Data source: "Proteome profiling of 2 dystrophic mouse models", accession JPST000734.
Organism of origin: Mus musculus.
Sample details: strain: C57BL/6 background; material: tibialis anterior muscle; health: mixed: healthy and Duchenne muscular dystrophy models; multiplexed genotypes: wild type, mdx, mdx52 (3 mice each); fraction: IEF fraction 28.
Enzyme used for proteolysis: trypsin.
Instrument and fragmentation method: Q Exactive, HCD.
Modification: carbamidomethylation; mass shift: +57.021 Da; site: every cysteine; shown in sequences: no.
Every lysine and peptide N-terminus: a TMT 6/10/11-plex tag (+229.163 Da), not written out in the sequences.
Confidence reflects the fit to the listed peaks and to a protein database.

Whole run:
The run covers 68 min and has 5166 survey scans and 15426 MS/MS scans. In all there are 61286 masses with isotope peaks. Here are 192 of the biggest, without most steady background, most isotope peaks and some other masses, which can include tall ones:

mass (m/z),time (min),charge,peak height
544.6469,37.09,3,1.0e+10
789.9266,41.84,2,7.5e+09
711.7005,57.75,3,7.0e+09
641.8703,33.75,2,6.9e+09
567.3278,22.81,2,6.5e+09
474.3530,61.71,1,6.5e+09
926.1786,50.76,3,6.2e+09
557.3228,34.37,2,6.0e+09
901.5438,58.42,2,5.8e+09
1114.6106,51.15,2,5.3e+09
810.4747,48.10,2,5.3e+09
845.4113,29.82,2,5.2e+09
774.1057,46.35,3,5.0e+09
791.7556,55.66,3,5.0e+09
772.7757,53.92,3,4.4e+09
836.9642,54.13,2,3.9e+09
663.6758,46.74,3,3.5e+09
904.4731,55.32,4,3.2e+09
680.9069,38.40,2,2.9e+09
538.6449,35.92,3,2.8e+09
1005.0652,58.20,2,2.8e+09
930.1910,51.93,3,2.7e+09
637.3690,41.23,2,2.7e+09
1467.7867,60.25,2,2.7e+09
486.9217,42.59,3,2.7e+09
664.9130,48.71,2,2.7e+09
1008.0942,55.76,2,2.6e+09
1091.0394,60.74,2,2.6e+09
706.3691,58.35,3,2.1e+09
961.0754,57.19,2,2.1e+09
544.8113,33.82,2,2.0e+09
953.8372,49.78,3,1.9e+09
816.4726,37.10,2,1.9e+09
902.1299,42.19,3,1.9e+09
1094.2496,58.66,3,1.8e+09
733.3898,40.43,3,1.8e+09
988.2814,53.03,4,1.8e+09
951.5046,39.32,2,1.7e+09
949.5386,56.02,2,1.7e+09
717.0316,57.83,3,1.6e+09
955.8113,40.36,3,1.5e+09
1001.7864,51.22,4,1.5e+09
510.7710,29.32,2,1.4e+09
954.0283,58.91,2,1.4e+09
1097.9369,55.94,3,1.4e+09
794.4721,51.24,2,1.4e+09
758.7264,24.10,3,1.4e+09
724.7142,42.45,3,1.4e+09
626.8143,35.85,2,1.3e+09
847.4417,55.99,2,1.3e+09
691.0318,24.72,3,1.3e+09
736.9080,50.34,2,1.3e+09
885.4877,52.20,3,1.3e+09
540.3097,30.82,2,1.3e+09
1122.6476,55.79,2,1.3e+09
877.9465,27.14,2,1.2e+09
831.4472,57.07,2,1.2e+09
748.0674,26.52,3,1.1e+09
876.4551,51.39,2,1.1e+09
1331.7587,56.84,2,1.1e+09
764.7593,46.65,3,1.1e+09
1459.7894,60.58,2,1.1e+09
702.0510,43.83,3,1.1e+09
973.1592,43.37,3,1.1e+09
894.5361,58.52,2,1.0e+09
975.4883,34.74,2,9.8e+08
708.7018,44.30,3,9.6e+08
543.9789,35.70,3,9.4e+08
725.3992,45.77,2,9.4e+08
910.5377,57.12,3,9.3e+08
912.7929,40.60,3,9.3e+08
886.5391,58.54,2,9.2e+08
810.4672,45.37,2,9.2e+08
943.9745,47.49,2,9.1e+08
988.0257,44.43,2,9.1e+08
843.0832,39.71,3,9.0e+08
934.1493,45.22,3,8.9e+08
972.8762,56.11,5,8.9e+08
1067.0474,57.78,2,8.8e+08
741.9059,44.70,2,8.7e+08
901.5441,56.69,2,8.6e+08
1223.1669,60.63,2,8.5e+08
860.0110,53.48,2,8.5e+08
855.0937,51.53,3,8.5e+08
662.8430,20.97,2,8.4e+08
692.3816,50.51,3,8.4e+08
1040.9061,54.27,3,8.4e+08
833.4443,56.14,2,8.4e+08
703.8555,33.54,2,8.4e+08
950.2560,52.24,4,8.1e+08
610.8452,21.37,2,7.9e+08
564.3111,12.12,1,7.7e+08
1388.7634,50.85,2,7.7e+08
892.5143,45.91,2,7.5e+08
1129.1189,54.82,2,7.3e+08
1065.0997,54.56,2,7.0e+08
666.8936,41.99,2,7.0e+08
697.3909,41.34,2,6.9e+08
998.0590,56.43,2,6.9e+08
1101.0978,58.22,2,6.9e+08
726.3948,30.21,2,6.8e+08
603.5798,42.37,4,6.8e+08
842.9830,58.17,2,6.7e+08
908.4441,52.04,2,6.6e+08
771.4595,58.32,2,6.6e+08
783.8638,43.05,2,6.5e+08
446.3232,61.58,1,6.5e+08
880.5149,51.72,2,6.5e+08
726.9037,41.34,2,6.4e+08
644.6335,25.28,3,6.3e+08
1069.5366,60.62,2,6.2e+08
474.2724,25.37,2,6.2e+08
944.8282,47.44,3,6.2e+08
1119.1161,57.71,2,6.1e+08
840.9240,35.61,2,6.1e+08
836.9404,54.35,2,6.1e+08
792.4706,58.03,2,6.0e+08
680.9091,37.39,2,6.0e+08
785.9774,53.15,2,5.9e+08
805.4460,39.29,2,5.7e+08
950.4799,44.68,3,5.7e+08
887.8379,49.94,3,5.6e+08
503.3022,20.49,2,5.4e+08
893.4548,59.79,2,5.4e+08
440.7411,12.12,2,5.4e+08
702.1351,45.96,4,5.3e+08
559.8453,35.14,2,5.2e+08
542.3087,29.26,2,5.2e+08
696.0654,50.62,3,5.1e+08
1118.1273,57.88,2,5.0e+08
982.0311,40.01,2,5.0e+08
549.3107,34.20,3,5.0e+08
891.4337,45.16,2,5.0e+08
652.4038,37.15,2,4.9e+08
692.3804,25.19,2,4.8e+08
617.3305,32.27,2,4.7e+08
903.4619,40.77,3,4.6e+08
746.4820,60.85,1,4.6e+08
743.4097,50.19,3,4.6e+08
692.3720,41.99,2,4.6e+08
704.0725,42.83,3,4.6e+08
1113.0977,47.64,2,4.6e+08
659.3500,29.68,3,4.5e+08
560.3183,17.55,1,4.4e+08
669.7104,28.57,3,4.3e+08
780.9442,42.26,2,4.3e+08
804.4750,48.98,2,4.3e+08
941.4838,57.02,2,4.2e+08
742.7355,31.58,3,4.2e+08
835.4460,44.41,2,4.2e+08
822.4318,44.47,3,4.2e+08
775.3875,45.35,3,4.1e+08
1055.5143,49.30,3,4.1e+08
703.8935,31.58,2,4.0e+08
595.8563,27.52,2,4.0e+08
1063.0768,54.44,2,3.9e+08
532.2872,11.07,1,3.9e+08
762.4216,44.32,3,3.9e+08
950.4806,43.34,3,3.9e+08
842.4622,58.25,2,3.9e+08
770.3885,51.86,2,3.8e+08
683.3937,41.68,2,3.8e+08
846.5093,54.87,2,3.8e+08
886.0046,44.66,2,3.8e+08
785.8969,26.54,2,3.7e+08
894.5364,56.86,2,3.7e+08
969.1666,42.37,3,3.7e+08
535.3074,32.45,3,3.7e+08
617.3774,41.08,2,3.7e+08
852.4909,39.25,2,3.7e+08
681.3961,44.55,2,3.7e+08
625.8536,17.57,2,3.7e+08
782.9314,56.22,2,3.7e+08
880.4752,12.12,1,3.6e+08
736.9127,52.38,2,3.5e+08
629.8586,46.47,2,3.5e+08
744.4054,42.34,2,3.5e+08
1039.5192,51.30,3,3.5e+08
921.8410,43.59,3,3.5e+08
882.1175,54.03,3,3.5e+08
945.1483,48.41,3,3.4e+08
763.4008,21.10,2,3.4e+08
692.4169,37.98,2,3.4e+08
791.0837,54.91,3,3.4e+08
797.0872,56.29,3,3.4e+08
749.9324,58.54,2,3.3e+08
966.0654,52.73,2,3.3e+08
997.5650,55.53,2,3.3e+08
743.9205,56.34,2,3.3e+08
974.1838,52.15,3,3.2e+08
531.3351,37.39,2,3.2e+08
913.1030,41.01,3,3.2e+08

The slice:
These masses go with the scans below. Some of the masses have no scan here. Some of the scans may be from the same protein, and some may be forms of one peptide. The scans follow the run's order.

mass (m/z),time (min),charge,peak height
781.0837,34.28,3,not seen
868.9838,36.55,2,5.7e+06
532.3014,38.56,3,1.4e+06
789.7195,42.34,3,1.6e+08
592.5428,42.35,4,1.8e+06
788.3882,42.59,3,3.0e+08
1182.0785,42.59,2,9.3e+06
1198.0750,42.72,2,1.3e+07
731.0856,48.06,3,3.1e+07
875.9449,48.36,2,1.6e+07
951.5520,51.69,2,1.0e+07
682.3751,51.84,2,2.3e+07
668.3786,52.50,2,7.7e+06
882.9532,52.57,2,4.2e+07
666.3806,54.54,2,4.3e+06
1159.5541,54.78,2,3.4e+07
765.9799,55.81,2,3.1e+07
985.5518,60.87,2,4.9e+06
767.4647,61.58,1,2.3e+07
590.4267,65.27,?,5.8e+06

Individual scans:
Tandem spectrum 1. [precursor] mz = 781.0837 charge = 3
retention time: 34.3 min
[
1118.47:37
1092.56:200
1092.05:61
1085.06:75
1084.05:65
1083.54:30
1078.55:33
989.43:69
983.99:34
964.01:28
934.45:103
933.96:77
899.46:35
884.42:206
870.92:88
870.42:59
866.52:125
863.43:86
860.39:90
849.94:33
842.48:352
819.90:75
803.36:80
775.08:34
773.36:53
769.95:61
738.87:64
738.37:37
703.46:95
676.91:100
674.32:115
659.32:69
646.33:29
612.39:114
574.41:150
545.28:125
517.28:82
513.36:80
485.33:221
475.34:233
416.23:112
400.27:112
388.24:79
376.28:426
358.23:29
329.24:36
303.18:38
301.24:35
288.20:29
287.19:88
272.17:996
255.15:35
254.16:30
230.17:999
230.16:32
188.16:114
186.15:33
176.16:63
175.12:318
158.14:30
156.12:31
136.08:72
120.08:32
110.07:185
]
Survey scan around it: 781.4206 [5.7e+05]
Proposed peptide: GEEEEGEEKYEVVK
Posterior probability: 99%
Competing matches: nothing close
Peak identities:
| m/z | ion |
|---|---|
| 136.08 | Y immonium |
| 230.17 | intact tag |
| 287.19 | b1 |
| 376.28 | y1 |
| 388.24 | a2 |
| 416.23 | b2 |
| 475.34 | y2 |
| 517.28 | a3 |
| 545.28 | b3 |
| 574.41 | y3 |
| 612.39 | y6++ |
| 646.33 | a4 |
| 674.32 | b4 |
| 676.91 | y7++ |
| 703.46 | y4 |
| 738.37 | b9++ |
| 738.87 | b9++ 13C |
| 769.95 | y9++ |
| 775.08 | precursor-H2O+++ |
| 803.36 | b5 |
| 819.90 | b10++ |
| 860.39 | b6 |
| 866.52 | y5 |
| 884.42 | b11++ |
| 933.96 | b12++ |
| 934.45 | b12++ 13C |
| 989.43 | b7 |
| 1118.47 | b8 |

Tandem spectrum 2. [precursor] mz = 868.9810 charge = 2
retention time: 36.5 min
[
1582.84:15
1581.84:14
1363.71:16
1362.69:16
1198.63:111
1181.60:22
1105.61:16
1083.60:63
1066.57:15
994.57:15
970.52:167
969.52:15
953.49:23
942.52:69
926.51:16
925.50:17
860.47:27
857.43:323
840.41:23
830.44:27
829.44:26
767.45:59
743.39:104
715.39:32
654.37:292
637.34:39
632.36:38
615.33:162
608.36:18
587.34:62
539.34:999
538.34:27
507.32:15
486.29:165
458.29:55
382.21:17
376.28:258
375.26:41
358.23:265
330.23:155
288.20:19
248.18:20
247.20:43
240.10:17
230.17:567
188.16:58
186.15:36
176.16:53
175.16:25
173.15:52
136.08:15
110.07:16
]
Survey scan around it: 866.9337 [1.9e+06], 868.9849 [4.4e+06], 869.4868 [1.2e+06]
Proposed peptide: QQEQNIIN[Deamidated]YK
Posterior probability: 99%
Competing matches: nothing close
Peak identities:
| m/z | ion |
|---|---|
| 136.08 | Y immonium |
| 230.17 | intact tag |
| 330.23 | a1 |
| 358.23 | b1 |
| 376.28 | y1 |
| 458.29 | a2 |
| 486.29 | b2 |
| 539.34 | y2 |
| 587.34 | a3 |
| 615.33 | b3 |
| 637.34 | y3-NH3 |
| 654.37 | y3 |
| 715.39 | a4 |
| 743.39 | b4 |
| 767.45 | y4 |
| 829.44 | a5 |
| 830.44 | a5 13C |
| 840.41 | b5-NH3 |
| 857.43 | b5 |
| 860.47 | precursor-NH3++ |
| 942.52 | a6 |
| 953.49 | b6-NH3 |
| 970.52 | b6 |
| 994.57 | y6 |
| 1066.57 | b7-NH3 |
| 1083.60 | b7 |
| 1105.61 | y7-NH3 |
| 1181.60 | b8-NH3 |
| 1198.63 | b8 |

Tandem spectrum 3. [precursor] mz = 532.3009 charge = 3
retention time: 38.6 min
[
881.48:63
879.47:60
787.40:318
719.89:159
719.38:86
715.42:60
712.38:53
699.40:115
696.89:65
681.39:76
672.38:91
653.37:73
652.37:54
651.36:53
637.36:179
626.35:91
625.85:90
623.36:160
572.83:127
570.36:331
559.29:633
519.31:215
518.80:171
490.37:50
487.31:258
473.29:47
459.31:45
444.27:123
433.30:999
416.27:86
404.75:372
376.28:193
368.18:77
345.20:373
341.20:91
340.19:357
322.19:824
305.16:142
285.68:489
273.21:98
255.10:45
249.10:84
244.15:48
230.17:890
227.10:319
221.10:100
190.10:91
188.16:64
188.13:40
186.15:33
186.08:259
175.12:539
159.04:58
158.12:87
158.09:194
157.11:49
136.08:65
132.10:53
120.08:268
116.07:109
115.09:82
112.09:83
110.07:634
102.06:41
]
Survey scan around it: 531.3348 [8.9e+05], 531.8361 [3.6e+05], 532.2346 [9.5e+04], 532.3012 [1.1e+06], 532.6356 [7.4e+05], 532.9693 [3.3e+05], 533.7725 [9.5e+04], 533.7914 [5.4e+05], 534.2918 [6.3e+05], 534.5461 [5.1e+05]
Proposed peptide: DVDLDKEFR
Posterior probability: 99%
Competing matches: nothing close
Peak identities:
| m/z | ion |
|---|---|
| 102.06 | E immonium |
| 112.09 | R-NH3 immonium |
| 120.08 | F immonium |
| 157.11 | y1-H2O |
| 158.09 | y1-NH3 |
| 175.12 | y1 |
| 230.17 | intact tag |
| 305.16 | y2-NH3 |
| 322.19 | y2 |
| 345.20 | b1 |
| 404.75 | y4++ |
| 416.27 | a2 |
| 444.27 | b2 |
| 518.80 | y6++ |
| 519.31 | y6++ 13C |
| 559.29 | b3 |
| 572.83 | b6++ |
| 625.85 | y8++ |
| 626.35 | y8++ 13C |
| 637.36 | b7++ |
| 672.38 | b4 |
| 715.42 | internal LDKE |
| 787.40 | b5 |

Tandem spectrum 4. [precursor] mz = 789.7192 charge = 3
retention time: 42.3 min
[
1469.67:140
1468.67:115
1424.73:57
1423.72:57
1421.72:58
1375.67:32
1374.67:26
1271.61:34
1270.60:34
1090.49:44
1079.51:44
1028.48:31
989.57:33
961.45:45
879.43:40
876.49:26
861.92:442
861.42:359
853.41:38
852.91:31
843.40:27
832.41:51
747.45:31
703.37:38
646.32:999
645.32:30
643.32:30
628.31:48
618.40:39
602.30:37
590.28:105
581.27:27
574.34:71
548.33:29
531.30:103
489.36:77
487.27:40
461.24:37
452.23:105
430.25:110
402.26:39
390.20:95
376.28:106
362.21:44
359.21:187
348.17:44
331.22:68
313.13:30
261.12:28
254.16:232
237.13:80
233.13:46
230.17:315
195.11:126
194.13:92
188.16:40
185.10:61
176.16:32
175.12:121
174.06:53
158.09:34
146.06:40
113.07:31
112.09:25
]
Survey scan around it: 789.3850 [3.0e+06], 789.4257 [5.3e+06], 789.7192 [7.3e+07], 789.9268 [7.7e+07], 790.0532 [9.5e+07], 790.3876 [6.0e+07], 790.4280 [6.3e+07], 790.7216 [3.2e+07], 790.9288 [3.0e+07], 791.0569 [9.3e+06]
Proposed peptide: EATDPRPYEAENAIESW[Trp->Kynurenin]R
Posterior probability: 90%
Competing matches: nothing close
Peak identities:
| m/z | ion |
|---|---|
| 112.09 | R-NH3 immonium |
| 158.09 | y1-NH3 |
| 175.12 | y1 |
| 230.17 | intact tag |
| 233.13 | internal PY-CO |
| 254.16 | internal PR |
| 261.12 | internal PY |
| 331.22 | a1 |
| 348.17 | y2-NH3 |
| 359.21 | b1 |
| 402.26 | a2 |
| 430.25 | b2 |
| 452.23 | y3 |
| 531.30 | b3 |
| 581.27 | y4 |
| 628.31 | b4-H2O |
| 643.32 | internal PRPYE |
| 646.32 | b4 |
| 852.91 | y14-NH3++ |
| 853.41 | y14-NH3++ 13C |
| 861.42 | y14++ |
| 861.92 | y14++ 13C |
| 879.43 | y7 |
| 1079.51 | y9 |
| 1271.61 | b9-NH3 |
| 1468.67 | y12 |
| 1469.67 | y12 13C |

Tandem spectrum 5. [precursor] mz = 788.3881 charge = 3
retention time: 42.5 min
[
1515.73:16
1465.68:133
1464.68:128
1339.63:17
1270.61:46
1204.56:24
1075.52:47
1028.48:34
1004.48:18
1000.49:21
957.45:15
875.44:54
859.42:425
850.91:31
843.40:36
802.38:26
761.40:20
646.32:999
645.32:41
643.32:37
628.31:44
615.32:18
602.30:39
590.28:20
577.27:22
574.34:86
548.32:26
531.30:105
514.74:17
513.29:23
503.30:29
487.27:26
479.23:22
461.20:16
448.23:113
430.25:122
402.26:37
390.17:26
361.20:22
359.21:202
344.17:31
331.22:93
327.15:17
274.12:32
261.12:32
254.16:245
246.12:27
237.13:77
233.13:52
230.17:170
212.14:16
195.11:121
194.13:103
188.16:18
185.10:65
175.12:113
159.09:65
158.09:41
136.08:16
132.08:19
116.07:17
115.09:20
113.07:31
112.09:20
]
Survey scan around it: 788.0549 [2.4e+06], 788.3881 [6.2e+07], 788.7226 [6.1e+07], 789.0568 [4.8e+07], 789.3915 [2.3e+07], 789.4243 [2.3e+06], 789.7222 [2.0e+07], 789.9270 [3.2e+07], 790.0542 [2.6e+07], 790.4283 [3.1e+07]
Relative to scan 4, the neutral mass is about 3.99 Da lighter. Recurring here: scan 4's b1, b2, b3, b4 and y1. Moved by the same mass: scan 4's y3 to 448.23, y4 to 577.27, y7 to 875.44, y9 to 1075.52, y12 to 1464.68.
Proposed peptide: EATDPRPYEAENAIESWR
Posterior probability: 99%
Competing matches: nothing close
Peak identities:
| m/z | ion |
|---|---|
| 112.09 | R-NH3 immonium |
| 136.08 | Y immonium |
| 158.09 | y1-NH3 |
| 159.09 | W immonium |
| 175.12 | y1 |
| 230.17 | intact tag |
| 233.13 | internal PY-CO |
| 246.12 | internal SW-CO |
| 254.16 | internal PR |
| 261.12 | internal PY |
| 274.12 | internal SW |
| 331.22 | a1 |
| 344.17 | y2-NH3 |
| 359.21 | b1 |
| 361.20 | y2 |
| 390.17 | internal PYE |
| 402.26 | a2 |
| 430.25 | b2 |
| 448.23 | y3 |
| 461.20 | internal PYEA |
| 503.30 | a3 |
| 513.29 | b3-H2O |
| 531.30 | b3 |
| 577.27 | y4 |
| 628.31 | b4-H2O |
| 643.32 | internal PRPYE |
| 646.32 | b4 |
| 761.40 | y6 |
| 802.38 | y13-NH3++ |
| 850.91 | y14-NH3++ |
| 859.42 | y14++ |
| 875.44 | y7 |
| 1004.48 | y8 |
| 1075.52 | y9 |
| 1204.56 | y10 |
| 1464.68 | y12 |
| 1465.68 | y12 13C |

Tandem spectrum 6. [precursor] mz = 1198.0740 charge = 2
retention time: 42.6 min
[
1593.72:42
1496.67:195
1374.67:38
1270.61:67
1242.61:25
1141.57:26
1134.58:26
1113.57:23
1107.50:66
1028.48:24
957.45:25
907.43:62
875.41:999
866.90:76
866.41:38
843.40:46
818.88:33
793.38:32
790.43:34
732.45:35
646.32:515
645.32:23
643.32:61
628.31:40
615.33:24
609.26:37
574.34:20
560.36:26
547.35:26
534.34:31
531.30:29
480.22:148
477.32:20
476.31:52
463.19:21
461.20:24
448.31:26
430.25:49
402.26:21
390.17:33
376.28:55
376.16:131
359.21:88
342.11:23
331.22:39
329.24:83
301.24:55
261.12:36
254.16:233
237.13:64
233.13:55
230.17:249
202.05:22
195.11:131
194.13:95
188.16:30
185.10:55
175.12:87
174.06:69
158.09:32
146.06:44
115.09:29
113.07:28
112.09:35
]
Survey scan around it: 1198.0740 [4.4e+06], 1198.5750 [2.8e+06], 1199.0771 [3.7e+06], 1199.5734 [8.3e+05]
Against scan 5, the neutral mass is about 31.99 Da heavier. The peaks in common include scan 5's b1, b2, b3, b4 and y1. Shifted by that mass: that scan's y3 to 480.22, y4 to 609.26, y6 to 793.38, y7 to 907.43, y9 to 1107.50.
Proposed peptide: EATDPRPYEAENAIESW[Dioxidation]R
Posterior probability: 90%
Competing matches: nothing close
Peak identities:
| m/z | ion |
|---|---|
| 112.09 | R-NH3 immonium |
| 158.09 | y1-NH3 |
| 175.12 | y1 |
| 230.17 | intact tag |
| 233.13 | internal PY-CO |
| 254.16 | internal PR |
| 261.12 | internal PY |
| 331.22 | a1 |
| 359.21 | b1 |
| 376.16 | y2-NH3 |
| 390.17 | internal PYE |
| 402.26 | a2 |
| 430.25 | b2 |
| 461.20 | internal PYEA |
| 463.19 | y3-NH3 |
| 480.22 | y3 |
| 531.30 | b3 |
| 609.26 | y4 |
| 628.31 | b4-H2O |
| 643.32 | internal PRPYE |
| 646.32 | b4 |
| 793.38 | y6 |
| 866.41 | y14-H2O++ |
| 866.90 | y14-NH3++ |
| 875.41 | y14++ |
| 907.43 | y7 |
| 1107.50 | y9 |
| 1496.67 | y12 |

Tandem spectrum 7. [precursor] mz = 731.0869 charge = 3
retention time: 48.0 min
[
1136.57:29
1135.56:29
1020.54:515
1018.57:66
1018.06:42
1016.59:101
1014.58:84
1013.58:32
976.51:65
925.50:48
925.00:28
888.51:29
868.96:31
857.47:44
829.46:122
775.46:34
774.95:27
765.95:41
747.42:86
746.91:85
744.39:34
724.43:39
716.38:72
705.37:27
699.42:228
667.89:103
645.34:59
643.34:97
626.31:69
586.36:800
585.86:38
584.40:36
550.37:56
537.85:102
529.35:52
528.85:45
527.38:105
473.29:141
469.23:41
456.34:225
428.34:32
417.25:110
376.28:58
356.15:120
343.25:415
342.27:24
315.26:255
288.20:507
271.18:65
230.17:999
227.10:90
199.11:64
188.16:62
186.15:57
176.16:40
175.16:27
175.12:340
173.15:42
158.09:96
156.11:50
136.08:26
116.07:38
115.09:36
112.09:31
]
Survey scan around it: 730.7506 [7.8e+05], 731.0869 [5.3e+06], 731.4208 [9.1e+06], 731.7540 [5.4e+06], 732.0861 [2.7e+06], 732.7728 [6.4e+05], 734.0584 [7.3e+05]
Proposed peptide: ILAGDKN[Deamidated]YITPEELR
Posterior probability: 99%
Competing matches: nothing close
Peak identities:
| m/z | ion |
|---|---|
| 112.09 | R-NH3 immonium |
| 136.08 | Y immonium |
| 158.09 | y1-NH3 |
| 175.12 | y1 |
| 199.11 | internal TP |
| 227.10 | internal PE |
| 230.17 | intact tag |
| 271.18 | y2-NH3 |
| 288.20 | y2 |
| 315.26 | a1 |
| 343.25 | b1 |
| 356.15 | internal PEE |
| 417.25 | y3 |
| 428.34 | a2 |
| 456.34 | b2 |
| 469.23 | internal PEEL |
| 473.29 | internal DK |
| 527.38 | b3 |
| 528.85 | b6++ |
| 529.35 | b6++ 13C |
| 584.40 | b4 |
| 586.36 | b7++ |
| 626.31 | y5-NH3 |
| 643.34 | y5 |
| 645.34 | internal GDKN[Deamidated] |
| 667.89 | b8++ |
| 699.42 | b5 |
| 724.43 | b9++ |
| 744.39 | y6 |
| 746.91 | y10++ |
| 747.42 | y10++ 13C |
| 765.95 | b10-H2O++ |
| 774.95 | b10++ |
| 775.46 | b10++ 13C |
| 857.47 | y7 |
| 925.00 | y14++ |
| 925.50 | y14++ 13C |
| 1020.54 | y8 |
| 1135.56 | y9 |
| 1136.57 | y9 13C |

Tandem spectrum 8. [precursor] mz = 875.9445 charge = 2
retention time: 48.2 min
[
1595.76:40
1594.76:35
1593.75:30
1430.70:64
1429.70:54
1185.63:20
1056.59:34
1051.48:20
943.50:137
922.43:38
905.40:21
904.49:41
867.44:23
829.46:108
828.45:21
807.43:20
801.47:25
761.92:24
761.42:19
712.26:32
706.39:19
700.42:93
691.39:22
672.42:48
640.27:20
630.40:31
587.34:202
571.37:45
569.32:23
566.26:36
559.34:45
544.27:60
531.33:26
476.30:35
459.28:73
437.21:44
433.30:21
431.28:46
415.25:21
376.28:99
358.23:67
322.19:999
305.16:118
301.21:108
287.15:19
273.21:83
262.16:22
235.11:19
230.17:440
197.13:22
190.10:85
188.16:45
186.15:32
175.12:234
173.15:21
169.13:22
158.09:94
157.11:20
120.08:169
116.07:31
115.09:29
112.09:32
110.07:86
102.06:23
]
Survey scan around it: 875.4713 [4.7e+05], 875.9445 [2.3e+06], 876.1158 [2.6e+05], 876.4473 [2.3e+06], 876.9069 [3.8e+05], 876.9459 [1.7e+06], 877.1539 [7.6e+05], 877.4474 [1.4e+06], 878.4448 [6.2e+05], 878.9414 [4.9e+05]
Proposed peptide: AGTQIENIEEDFR
Posterior probability: 99%
Competing matches: nothing close
Peak identities:
| m/z | ion |
|---|---|
| 102.06 | E immonium |
| 112.09 | R-NH3 immonium |
| 120.08 | F immonium |
| 157.11 | y1-H2O |
| 158.09 | y1-NH3 |
| 175.12 | y1 |
| 230.17 | intact tag |
| 273.21 | a1 |
| 301.21 | b1 |
| 305.16 | y2-NH3 |
| 322.19 | y2 |
| 358.23 | b2 |
| 431.28 | a3 |
| 437.21 | y3 |
| 459.28 | b3 |
| 559.34 | a4 |
| 566.26 | y4 |
| 569.32 | b4-H2O |
| 587.34 | b4 |
| 672.42 | a5 |
| 700.42 | b5 |
| 801.47 | a6 |
| 829.46 | b6 |
| 867.44 | precursor-NH3++ |
| 905.40 | y7-NH3 |
| 922.43 | y7 |
| 943.50 | b7 |
| 1051.48 | y8 |
| 1056.59 | b8 |
| 1185.63 | b9 |
| 1429.70 | b11 |
| 1430.70 | b11 13C |

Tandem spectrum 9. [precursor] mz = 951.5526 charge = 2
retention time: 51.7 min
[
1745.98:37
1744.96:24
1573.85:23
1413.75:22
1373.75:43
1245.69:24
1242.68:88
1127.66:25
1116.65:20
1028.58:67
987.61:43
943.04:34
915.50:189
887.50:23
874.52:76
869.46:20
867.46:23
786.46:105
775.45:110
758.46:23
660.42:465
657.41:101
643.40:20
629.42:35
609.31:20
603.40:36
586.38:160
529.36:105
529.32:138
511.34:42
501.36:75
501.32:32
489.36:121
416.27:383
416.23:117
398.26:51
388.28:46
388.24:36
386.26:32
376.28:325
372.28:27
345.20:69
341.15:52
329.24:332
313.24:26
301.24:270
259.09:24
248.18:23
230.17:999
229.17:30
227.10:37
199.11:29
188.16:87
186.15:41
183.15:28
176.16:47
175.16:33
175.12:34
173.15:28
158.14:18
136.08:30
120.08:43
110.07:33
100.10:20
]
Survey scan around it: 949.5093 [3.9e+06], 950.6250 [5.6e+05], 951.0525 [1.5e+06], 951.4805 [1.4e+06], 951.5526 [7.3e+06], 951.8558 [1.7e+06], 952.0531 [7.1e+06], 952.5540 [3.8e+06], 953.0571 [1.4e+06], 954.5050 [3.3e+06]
Proposed peptide: VSIGAEEIVDGNLK
Posterior probability: 99%
Competing matches: nothing close
Peak identities:
| m/z | ion |
|---|---|
| 230.17 | intact tag |
| 259.09 | internal EE |
| 301.24 | a1 |
| 329.24 | b1 |
| 376.28 | y1 |
| 388.28 | a2 |
| 398.26 | b2-H2O |
| 416.27 | b2 |
| 489.36 | y2 |
| 501.36 | a3 |
| 511.34 | b3-H2O |
| 529.36 | b3 |
| 586.38 | b4 |
| 603.40 | y3 |
| 629.42 | a5 |
| 643.40 | y4-NH3 |
| 657.41 | b5 |
| 660.42 | y4 |
| 758.46 | a6 |
| 775.45 | y5 |
| 786.46 | b6 |
| 874.52 | y6 |
| 887.50 | a7 |
| 915.50 | b7 |
| 943.04 | precursor-NH3++ |
| 987.61 | y7 |
| 1028.58 | b8 |
| 1116.65 | y8 |
| 1127.66 | b9 |
| 1242.68 | b10 |
| 1245.69 | y9 |
| 1373.75 | y11 |
| 1413.75 | b12 |
| 1573.85 | y13 |

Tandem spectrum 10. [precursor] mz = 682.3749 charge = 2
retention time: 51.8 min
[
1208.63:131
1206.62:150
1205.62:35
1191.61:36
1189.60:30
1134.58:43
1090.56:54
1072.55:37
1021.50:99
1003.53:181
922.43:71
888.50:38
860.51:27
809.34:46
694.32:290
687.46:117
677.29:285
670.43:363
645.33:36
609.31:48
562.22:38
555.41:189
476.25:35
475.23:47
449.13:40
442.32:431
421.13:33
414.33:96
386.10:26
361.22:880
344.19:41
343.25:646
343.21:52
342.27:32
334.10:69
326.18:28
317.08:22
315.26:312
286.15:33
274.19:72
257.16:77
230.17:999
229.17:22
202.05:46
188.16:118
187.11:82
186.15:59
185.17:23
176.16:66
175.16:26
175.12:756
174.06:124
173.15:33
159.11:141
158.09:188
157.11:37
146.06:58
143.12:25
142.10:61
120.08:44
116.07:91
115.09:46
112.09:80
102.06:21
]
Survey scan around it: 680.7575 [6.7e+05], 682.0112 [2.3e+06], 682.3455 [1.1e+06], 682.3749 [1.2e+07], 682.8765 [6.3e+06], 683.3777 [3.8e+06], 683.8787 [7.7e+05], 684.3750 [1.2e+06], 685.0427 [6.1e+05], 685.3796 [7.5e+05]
Proposed peptide: LVLDW[Dioxidation]DSVR
Posterior probability: 90%
Competing matches: nothing close
Peak identities:
| m/z | ion |
|---|---|
| 112.09 | R-NH3 immonium |
| 157.11 | y1-H2O |
| 158.09 | y1-NH3 |
| 159.11 | internal SV-CO |
| 175.12 | y1 |
| 187.11 | internal SV |
| 230.17 | intact tag |
| 257.16 | y2-NH3 |
| 274.19 | y2 |
| 315.26 | a1 |
| 334.10 | internal DW[Dioxidation] |
| 343.21 | y3-H2O |
| 343.25 | b1 |
| 344.19 | y3-NH3 |
| 361.22 | y3 |
| 414.33 | a2 |
| 421.13 | internal W[Dioxidation]DS |
| 442.32 | b2 |
| 449.13 | internal DW[Dioxidation]D |
| 476.25 | y4 |
| 555.41 | b3 |
| 562.22 | internal LDW[Dioxidation]D |
| 670.43 | b4 |
| 677.29 | y5-NH3 |
| 694.32 | y5 |
| 809.34 | y6 |
| 860.51 | a5 |
| 888.50 | b5 |
| 922.43 | y7 |
| 1003.53 | b6 |
| 1021.50 | y8 |
| 1072.55 | b7-H2O |
| 1090.56 | b7 |

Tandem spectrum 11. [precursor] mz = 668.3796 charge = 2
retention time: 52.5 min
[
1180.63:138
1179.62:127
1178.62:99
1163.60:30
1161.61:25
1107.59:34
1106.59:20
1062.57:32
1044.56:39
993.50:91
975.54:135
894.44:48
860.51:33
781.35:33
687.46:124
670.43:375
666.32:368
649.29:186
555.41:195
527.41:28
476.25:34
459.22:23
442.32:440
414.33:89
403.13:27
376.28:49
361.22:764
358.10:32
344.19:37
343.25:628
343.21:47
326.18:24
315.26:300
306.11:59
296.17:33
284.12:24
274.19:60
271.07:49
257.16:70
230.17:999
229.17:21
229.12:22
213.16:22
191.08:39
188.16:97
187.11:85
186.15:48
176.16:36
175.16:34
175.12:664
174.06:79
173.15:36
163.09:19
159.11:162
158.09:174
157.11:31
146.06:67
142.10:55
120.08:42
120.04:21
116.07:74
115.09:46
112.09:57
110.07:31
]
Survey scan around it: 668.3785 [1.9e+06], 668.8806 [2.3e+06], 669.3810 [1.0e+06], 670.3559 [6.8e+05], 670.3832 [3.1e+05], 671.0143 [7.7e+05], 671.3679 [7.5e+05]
Relative to scan 10, this peptide measures about 27.99 Da lighter. Shared peaks include scan 10's b1, b2, b3, b4, y1, y2, y3 and y4. Shifted by that mass: scan 10's b5 to 860.51, b6 to 975.54, b7 to 1062.57, y5 to 666.32, y6 to 781.35.
Proposed peptide: LVLDW[Trp->Kynurenin]DSVR
Posterior probability: 90%
Competing matches: nothing close
Peak identities:
| m/z | ion |
|---|---|
| 112.09 | R-NH3 immonium |
| 157.11 | y1-H2O |
| 158.09 | y1-NH3 |
| 159.11 | internal SV-CO |
| 175.12 | y1 |
| 187.11 | internal SV |
| 213.16 | internal VL |
| 229.12 | internal LD |
| 230.17 | intact tag |
| 257.16 | y2-NH3 |
| 274.19 | y2 |
| 306.11 | internal DW[Trp->Kynurenin] |
| 315.26 | a1 |
| 343.21 | y3-H2O |
| 343.25 | b1 |
| 344.19 | y3-NH3 |
| 361.22 | y3 |
| 414.33 | a2 |
| 442.32 | b2 |
| 459.22 | y4-NH3 |
| 476.25 | y4 |
| 527.41 | a3 |
| 555.41 | b3 |
| 649.29 | y5-NH3 |
| 666.32 | y5 |
| 670.43 | b4 |
| 781.35 | y6 |
| 860.51 | b5 |
| 894.44 | y7 |
| 975.54 | b6 |
| 993.50 | y8 |
| 1044.56 | b7-H2O |
| 1062.57 | b7 |

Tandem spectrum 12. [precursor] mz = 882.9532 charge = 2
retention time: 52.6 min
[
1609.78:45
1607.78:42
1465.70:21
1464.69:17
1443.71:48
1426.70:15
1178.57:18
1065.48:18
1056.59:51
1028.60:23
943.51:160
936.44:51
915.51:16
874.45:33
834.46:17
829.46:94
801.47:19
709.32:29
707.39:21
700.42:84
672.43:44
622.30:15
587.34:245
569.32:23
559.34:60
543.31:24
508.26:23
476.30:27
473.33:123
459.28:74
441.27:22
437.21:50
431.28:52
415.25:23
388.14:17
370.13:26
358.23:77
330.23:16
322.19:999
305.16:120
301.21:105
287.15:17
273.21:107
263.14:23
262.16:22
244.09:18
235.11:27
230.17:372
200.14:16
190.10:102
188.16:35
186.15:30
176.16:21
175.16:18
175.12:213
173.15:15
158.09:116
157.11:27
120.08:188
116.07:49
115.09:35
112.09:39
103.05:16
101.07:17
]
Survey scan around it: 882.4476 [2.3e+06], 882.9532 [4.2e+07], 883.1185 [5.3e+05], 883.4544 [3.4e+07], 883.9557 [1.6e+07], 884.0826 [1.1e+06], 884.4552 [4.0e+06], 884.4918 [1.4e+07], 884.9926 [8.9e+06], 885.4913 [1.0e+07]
Proposed peptide: AGTQIENIE[Methyl]EDFR
Posterior probability: 45%
Competing matches: AGTQIENIEE[Methyl]DFR (confidence 45%)
These differ only in where the modification sits.
Peak identities, assuming the first:
| m/z | ion |
|---|---|
| 101.07 | Q immonium |
| 112.09 | R-NH3 immonium |
| 120.08 | F immonium |
| 157.11 | y1-H2O |
| 158.09 | y1-NH3 |
| 175.12 | y1 |
| 230.17 | intact tag |
| 244.09 | internal EN |
| 273.21 | a1 |
| 301.21 | b1 |
| 305.16 | y2-NH3 |
| 322.19 | y2 |
| 330.23 | a2 |
| 358.23 | b2 |
| 370.13 | internal E[Methyl]ED-H2O |
| 388.14 | internal E[Methyl]ED |
| 431.28 | a3 |
| 437.21 | y3 |
| 441.27 | b3-H2O |
| 459.28 | b3 |
| 559.34 | a4 |
| 569.32 | b4-H2O |
| 587.34 | b4 |
| 672.43 | a5 |
| 700.42 | b5 |
| 709.32 | y5 |
| 801.47 | a6 |
| 829.46 | b6 |
| 874.45 | precursor-NH3++ |
| 915.51 | a7 |
| 936.44 | y7 |
| 943.51 | b7 |
| 1028.60 | a8 |
| 1056.59 | b8 |
| 1065.48 | y8 |
| 1178.57 | y9 |
| 1426.70 | b11-NH3 |
| 1443.71 | b11 |
| 1464.69 | y12 |
| 1465.70 | y12 13C |

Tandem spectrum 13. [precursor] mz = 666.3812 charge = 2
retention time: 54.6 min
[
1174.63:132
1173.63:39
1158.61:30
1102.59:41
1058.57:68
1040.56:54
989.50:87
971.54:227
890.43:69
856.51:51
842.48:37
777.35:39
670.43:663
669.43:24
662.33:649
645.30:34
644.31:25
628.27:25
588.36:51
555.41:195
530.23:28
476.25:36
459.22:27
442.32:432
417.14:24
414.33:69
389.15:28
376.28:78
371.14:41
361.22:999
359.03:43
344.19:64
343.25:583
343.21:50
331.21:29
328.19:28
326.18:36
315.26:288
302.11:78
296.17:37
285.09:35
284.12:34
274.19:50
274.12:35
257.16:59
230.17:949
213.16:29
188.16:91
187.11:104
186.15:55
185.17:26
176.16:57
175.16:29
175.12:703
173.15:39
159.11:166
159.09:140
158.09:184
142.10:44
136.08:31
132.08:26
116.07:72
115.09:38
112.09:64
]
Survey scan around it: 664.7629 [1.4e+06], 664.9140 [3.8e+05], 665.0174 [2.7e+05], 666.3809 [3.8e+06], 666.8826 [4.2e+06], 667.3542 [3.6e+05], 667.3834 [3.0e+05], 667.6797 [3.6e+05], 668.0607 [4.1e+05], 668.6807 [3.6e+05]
Relative to scan 11, this peptide measures about 4.00 Da lighter. Shared peaks include scan 11's b1, b2, b3, b4, y1, y2, y3 and y4. Shifted by that mass: that scan's b5 to 856.51, b6 to 971.54, b7 to 1058.57, y5 to 662.33, y6 to 777.35.
Proposed peptide: LVLDWDSVR
Posterior probability: 99%
Competing matches: nothing close
Peak identities:
| m/z | ion |
|---|---|
| 112.09 | R-NH3 immonium |
| 158.09 | y1-NH3 |
| 159.09 | W immonium |
| 159.11 | internal SV-CO |
| 175.12 | y1 |
| 185.17 | internal VL-CO |
| 187.11 | internal SV |
| 213.16 | internal VL |
| 230.17 | intact tag |
| 257.16 | y2-NH3 |
| 274.12 | internal DW-CO |
| 274.19 | y2 |
| 302.11 | internal DW |
| 315.26 | a1 |
| 328.19 | internal VLD |
| 343.21 | y3-H2O |
| 343.25 | b1 |
| 344.19 | y3-NH3 |
| 361.22 | y3 |
| 371.14 | internal WDS-H2O |
| 389.15 | internal WDS |
| 414.33 | a2 |
| 417.14 | internal DWD |
| 442.32 | b2 |
| 459.22 | y4-NH3 |
| 476.25 | y4 |
| 530.23 | internal LDWD |
| 555.41 | b3 |
| 644.31 | y5-H2O |
| 645.30 | y5-NH3 |
| 662.33 | y5 |
| 670.43 | b4 |
| 777.35 | y6 |
| 856.51 | b5 |
| 890.43 | y7 |
| 971.54 | b6 |
| 989.50 | y8 |
| 1040.56 | b7-H2O |
| 1058.57 | b7 |

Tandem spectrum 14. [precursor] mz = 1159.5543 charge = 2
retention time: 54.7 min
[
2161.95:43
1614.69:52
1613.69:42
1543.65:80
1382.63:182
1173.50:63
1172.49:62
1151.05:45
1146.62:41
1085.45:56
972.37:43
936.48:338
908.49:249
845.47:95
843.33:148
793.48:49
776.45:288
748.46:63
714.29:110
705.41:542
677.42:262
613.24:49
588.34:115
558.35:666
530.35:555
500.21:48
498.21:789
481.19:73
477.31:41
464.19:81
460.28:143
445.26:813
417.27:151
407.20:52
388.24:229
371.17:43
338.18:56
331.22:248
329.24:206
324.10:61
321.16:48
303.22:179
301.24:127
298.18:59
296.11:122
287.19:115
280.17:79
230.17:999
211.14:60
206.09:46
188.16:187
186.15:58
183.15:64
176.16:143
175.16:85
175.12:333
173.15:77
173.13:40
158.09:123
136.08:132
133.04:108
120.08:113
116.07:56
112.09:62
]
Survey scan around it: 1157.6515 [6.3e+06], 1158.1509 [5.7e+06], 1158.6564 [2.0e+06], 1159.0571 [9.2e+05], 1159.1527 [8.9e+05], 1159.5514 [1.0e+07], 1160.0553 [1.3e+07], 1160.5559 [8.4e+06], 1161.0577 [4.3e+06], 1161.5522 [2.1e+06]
Proposed peptide: TGGLFACPLSLEETDCYR
Posterior probability: 99%
Competing matches: nothing close
Peak identities:
| m/z | ion |
|---|---|
| 112.09 | R-NH3 immonium |
| 120.08 | F immonium |
| 133.04 | C(cam) immonium |
| 136.08 | Y immonium |
| 158.09 | y1-NH3 |
| 175.12 | y1 |
| 183.15 | internal PL-CO |
| 211.14 | internal PL |
| 230.17 | intact tag |
| 280.17 | internal PLS-H2O |
| 296.11 | internal CY-CO |
| 298.18 | internal PLS |
| 303.22 | a1 |
| 321.16 | y2-NH3 |
| 324.10 | internal CY |
| 331.22 | b1 |
| 338.18 | y2 |
| 371.17 | internal CPL |
| 388.24 | b2 |
| 417.27 | a3 |
| 445.26 | b3 |
| 481.19 | y3-NH3 |
| 498.21 | y3 |
| 530.35 | a4 |
| 558.35 | b4 |
| 613.24 | y4 |
| 677.42 | a5 |
| 705.41 | b5 |
| 714.29 | y5 |
| 748.46 | a6 |
| 776.45 | b6 |
| 843.33 | y6 |
| 908.49 | a7 |
| 936.48 | b7 |
| 972.37 | y7 |
| 1085.45 | y8 |
| 1146.62 | b9 |
| 1151.05 | precursor-NH3++ |
| 1172.49 | y9 |
| 1173.50 | y9 13C |
| 1382.63 | y11 |
| 1613.69 | y13 |
| 1614.69 | y13 13C |

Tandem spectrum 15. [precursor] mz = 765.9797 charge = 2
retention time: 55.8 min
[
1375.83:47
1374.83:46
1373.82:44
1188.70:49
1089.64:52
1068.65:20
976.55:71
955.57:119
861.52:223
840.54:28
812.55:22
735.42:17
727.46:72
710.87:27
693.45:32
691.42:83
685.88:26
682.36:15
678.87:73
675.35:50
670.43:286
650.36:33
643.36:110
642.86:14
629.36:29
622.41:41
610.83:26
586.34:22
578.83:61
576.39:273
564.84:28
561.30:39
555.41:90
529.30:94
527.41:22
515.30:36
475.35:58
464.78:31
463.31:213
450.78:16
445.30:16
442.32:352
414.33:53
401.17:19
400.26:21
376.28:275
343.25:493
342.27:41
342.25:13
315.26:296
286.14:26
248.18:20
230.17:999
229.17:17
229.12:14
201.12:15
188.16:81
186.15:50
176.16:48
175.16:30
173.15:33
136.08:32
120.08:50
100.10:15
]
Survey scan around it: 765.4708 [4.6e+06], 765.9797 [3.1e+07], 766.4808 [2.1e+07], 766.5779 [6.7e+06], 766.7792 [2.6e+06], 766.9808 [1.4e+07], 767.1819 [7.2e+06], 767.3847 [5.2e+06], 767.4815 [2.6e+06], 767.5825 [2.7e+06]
Proposed peptide: IVIDGIDISK
Posterior probability: 99%
Competing matches: nothing close
Peak identities:
| m/z | ion |
|---|---|
| 201.12 | internal IS |
| 229.12 | internal ID |
| 230.17 | intact tag |
| 286.14 | internal IDG |
| 315.26 | a1 |
| 343.25 | b1 |
| 376.28 | y1 |
| 401.17 | internal DGID |
| 414.33 | a2 |
| 442.32 | b2 |
| 445.30 | y2-H2O |
| 463.31 | y2 |
| 527.41 | a3 |
| 555.41 | b3 |
| 576.39 | y3 |
| 586.34 | y9-NH3++ |
| 670.43 | b4 |
| 691.42 | y4 |
| 727.46 | b5 |
| 812.55 | a6 |
| 840.54 | b6 |
| 861.52 | y6 |
| 955.57 | b7 |
| 976.55 | y7 |
| 1068.65 | b8 |
| 1089.64 | y8 |
| 1188.70 | y9 |

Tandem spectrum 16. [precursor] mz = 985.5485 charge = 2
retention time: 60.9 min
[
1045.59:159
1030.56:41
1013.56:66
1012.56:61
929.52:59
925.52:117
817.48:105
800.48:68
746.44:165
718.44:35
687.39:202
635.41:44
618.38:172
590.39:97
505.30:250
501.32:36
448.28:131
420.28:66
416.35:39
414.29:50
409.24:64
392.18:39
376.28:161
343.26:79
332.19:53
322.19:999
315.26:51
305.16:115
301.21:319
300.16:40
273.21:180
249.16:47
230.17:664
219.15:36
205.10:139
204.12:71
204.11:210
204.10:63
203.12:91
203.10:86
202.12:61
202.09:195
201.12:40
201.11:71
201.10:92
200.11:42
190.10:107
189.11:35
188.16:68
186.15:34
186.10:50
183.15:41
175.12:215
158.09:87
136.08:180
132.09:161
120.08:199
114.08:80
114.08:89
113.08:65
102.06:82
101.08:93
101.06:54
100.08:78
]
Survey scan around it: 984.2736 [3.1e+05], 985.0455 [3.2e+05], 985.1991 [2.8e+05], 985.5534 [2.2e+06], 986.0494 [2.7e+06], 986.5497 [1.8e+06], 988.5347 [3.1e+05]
Proposed peptide: AFGLQAIDLVYIDFR
Posterior probability: 99%
Competing matches: nothing close
Peak identities:
| m/z | ion |
|---|---|
| 120.08 | F immonium |
| 136.08 | Y immonium |
| 158.09 | y1-NH3 |
| 175.12 | y1 |
| 230.17 | intact tag |
| 273.21 | a1 |
| 300.16 | internal AID |
| 301.21 | b1 |
| 305.16 | y2-NH3 |
| 322.19 | y2 |
| 392.18 | internal YID |
| 420.28 | a2 |
| 448.28 | b2 |
| 505.30 | b3 |
| 590.39 | a4 |
| 618.38 | b4 |
| 718.44 | a5 |
| 746.44 | b5 |
| 817.48 | b6 |
| 925.52 | y7 |
| 1045.59 | b8 |

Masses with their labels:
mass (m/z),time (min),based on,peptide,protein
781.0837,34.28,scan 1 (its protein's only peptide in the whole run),GEEEEGEEKYEVVK,Znf771 (rests on one peptide)
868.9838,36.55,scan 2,QQEQNIIN[Deamidated]YK,Actn3
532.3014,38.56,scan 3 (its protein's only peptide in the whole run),DVDLDKEFR,Mxra8 (rests on one peptide)
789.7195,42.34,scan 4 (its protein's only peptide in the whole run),EATDPRPYEAENAIESW[Trp->Kynurenin]R,Capza2 (rests on one peptide)
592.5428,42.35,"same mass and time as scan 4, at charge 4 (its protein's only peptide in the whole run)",EATDPRPYEAENAIESW[Trp->Kynurenin]R,Capza2 (rests on one peptide)
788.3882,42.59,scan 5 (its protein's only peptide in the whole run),EATDPRPYEAENAIESWR,Capza2 (rests on one peptide)
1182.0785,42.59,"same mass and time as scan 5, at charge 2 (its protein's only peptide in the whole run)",EATDPRPYEAENAIESWR,Capza2 (rests on one peptide)
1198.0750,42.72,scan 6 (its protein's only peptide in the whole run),EATDPRPYEAENAIESW[Dioxidation]R,Capza2 (rests on one peptide)
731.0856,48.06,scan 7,ILAGDKN[Deamidated]YITPEELR,Actn3
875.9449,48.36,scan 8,AGTQIENIEEDFR,Actn3 (or a close relative)
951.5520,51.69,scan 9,VSIGAEEIVDGNLK,Actn3
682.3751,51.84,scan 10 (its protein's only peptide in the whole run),LVLDW[Dioxidation]DSVR,Arhgap17 (rests on one peptide)
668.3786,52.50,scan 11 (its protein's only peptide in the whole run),LVLDW[Trp->Kynurenin]DSVR,Arhgap17 (rests on one peptide)
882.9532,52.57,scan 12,AGTQIENIE[Methyl]EDFR (site uncertain),Actn3 (or a close relative)
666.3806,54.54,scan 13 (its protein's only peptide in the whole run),LVLDWDSVR,Arhgap17 (rests on one peptide)
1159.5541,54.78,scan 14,TGGLFACPLSLEETDCYR,Itga7
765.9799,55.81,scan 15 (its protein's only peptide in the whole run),IVIDGIDISK,Abcc9 (rests on one peptide)
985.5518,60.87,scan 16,AFGLQAIDLVYIDFR,Clybl
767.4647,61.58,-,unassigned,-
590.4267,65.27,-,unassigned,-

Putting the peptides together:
- Scans 2, 7, 8, 9 and 12: 4 peptides of Alpha-actinin-3 (Actn3, O88990). These scans cover residues 61-73, 121-134, 686-695 and 843-857 of its 900 residues. 1 of the peptides could also come from a close relative.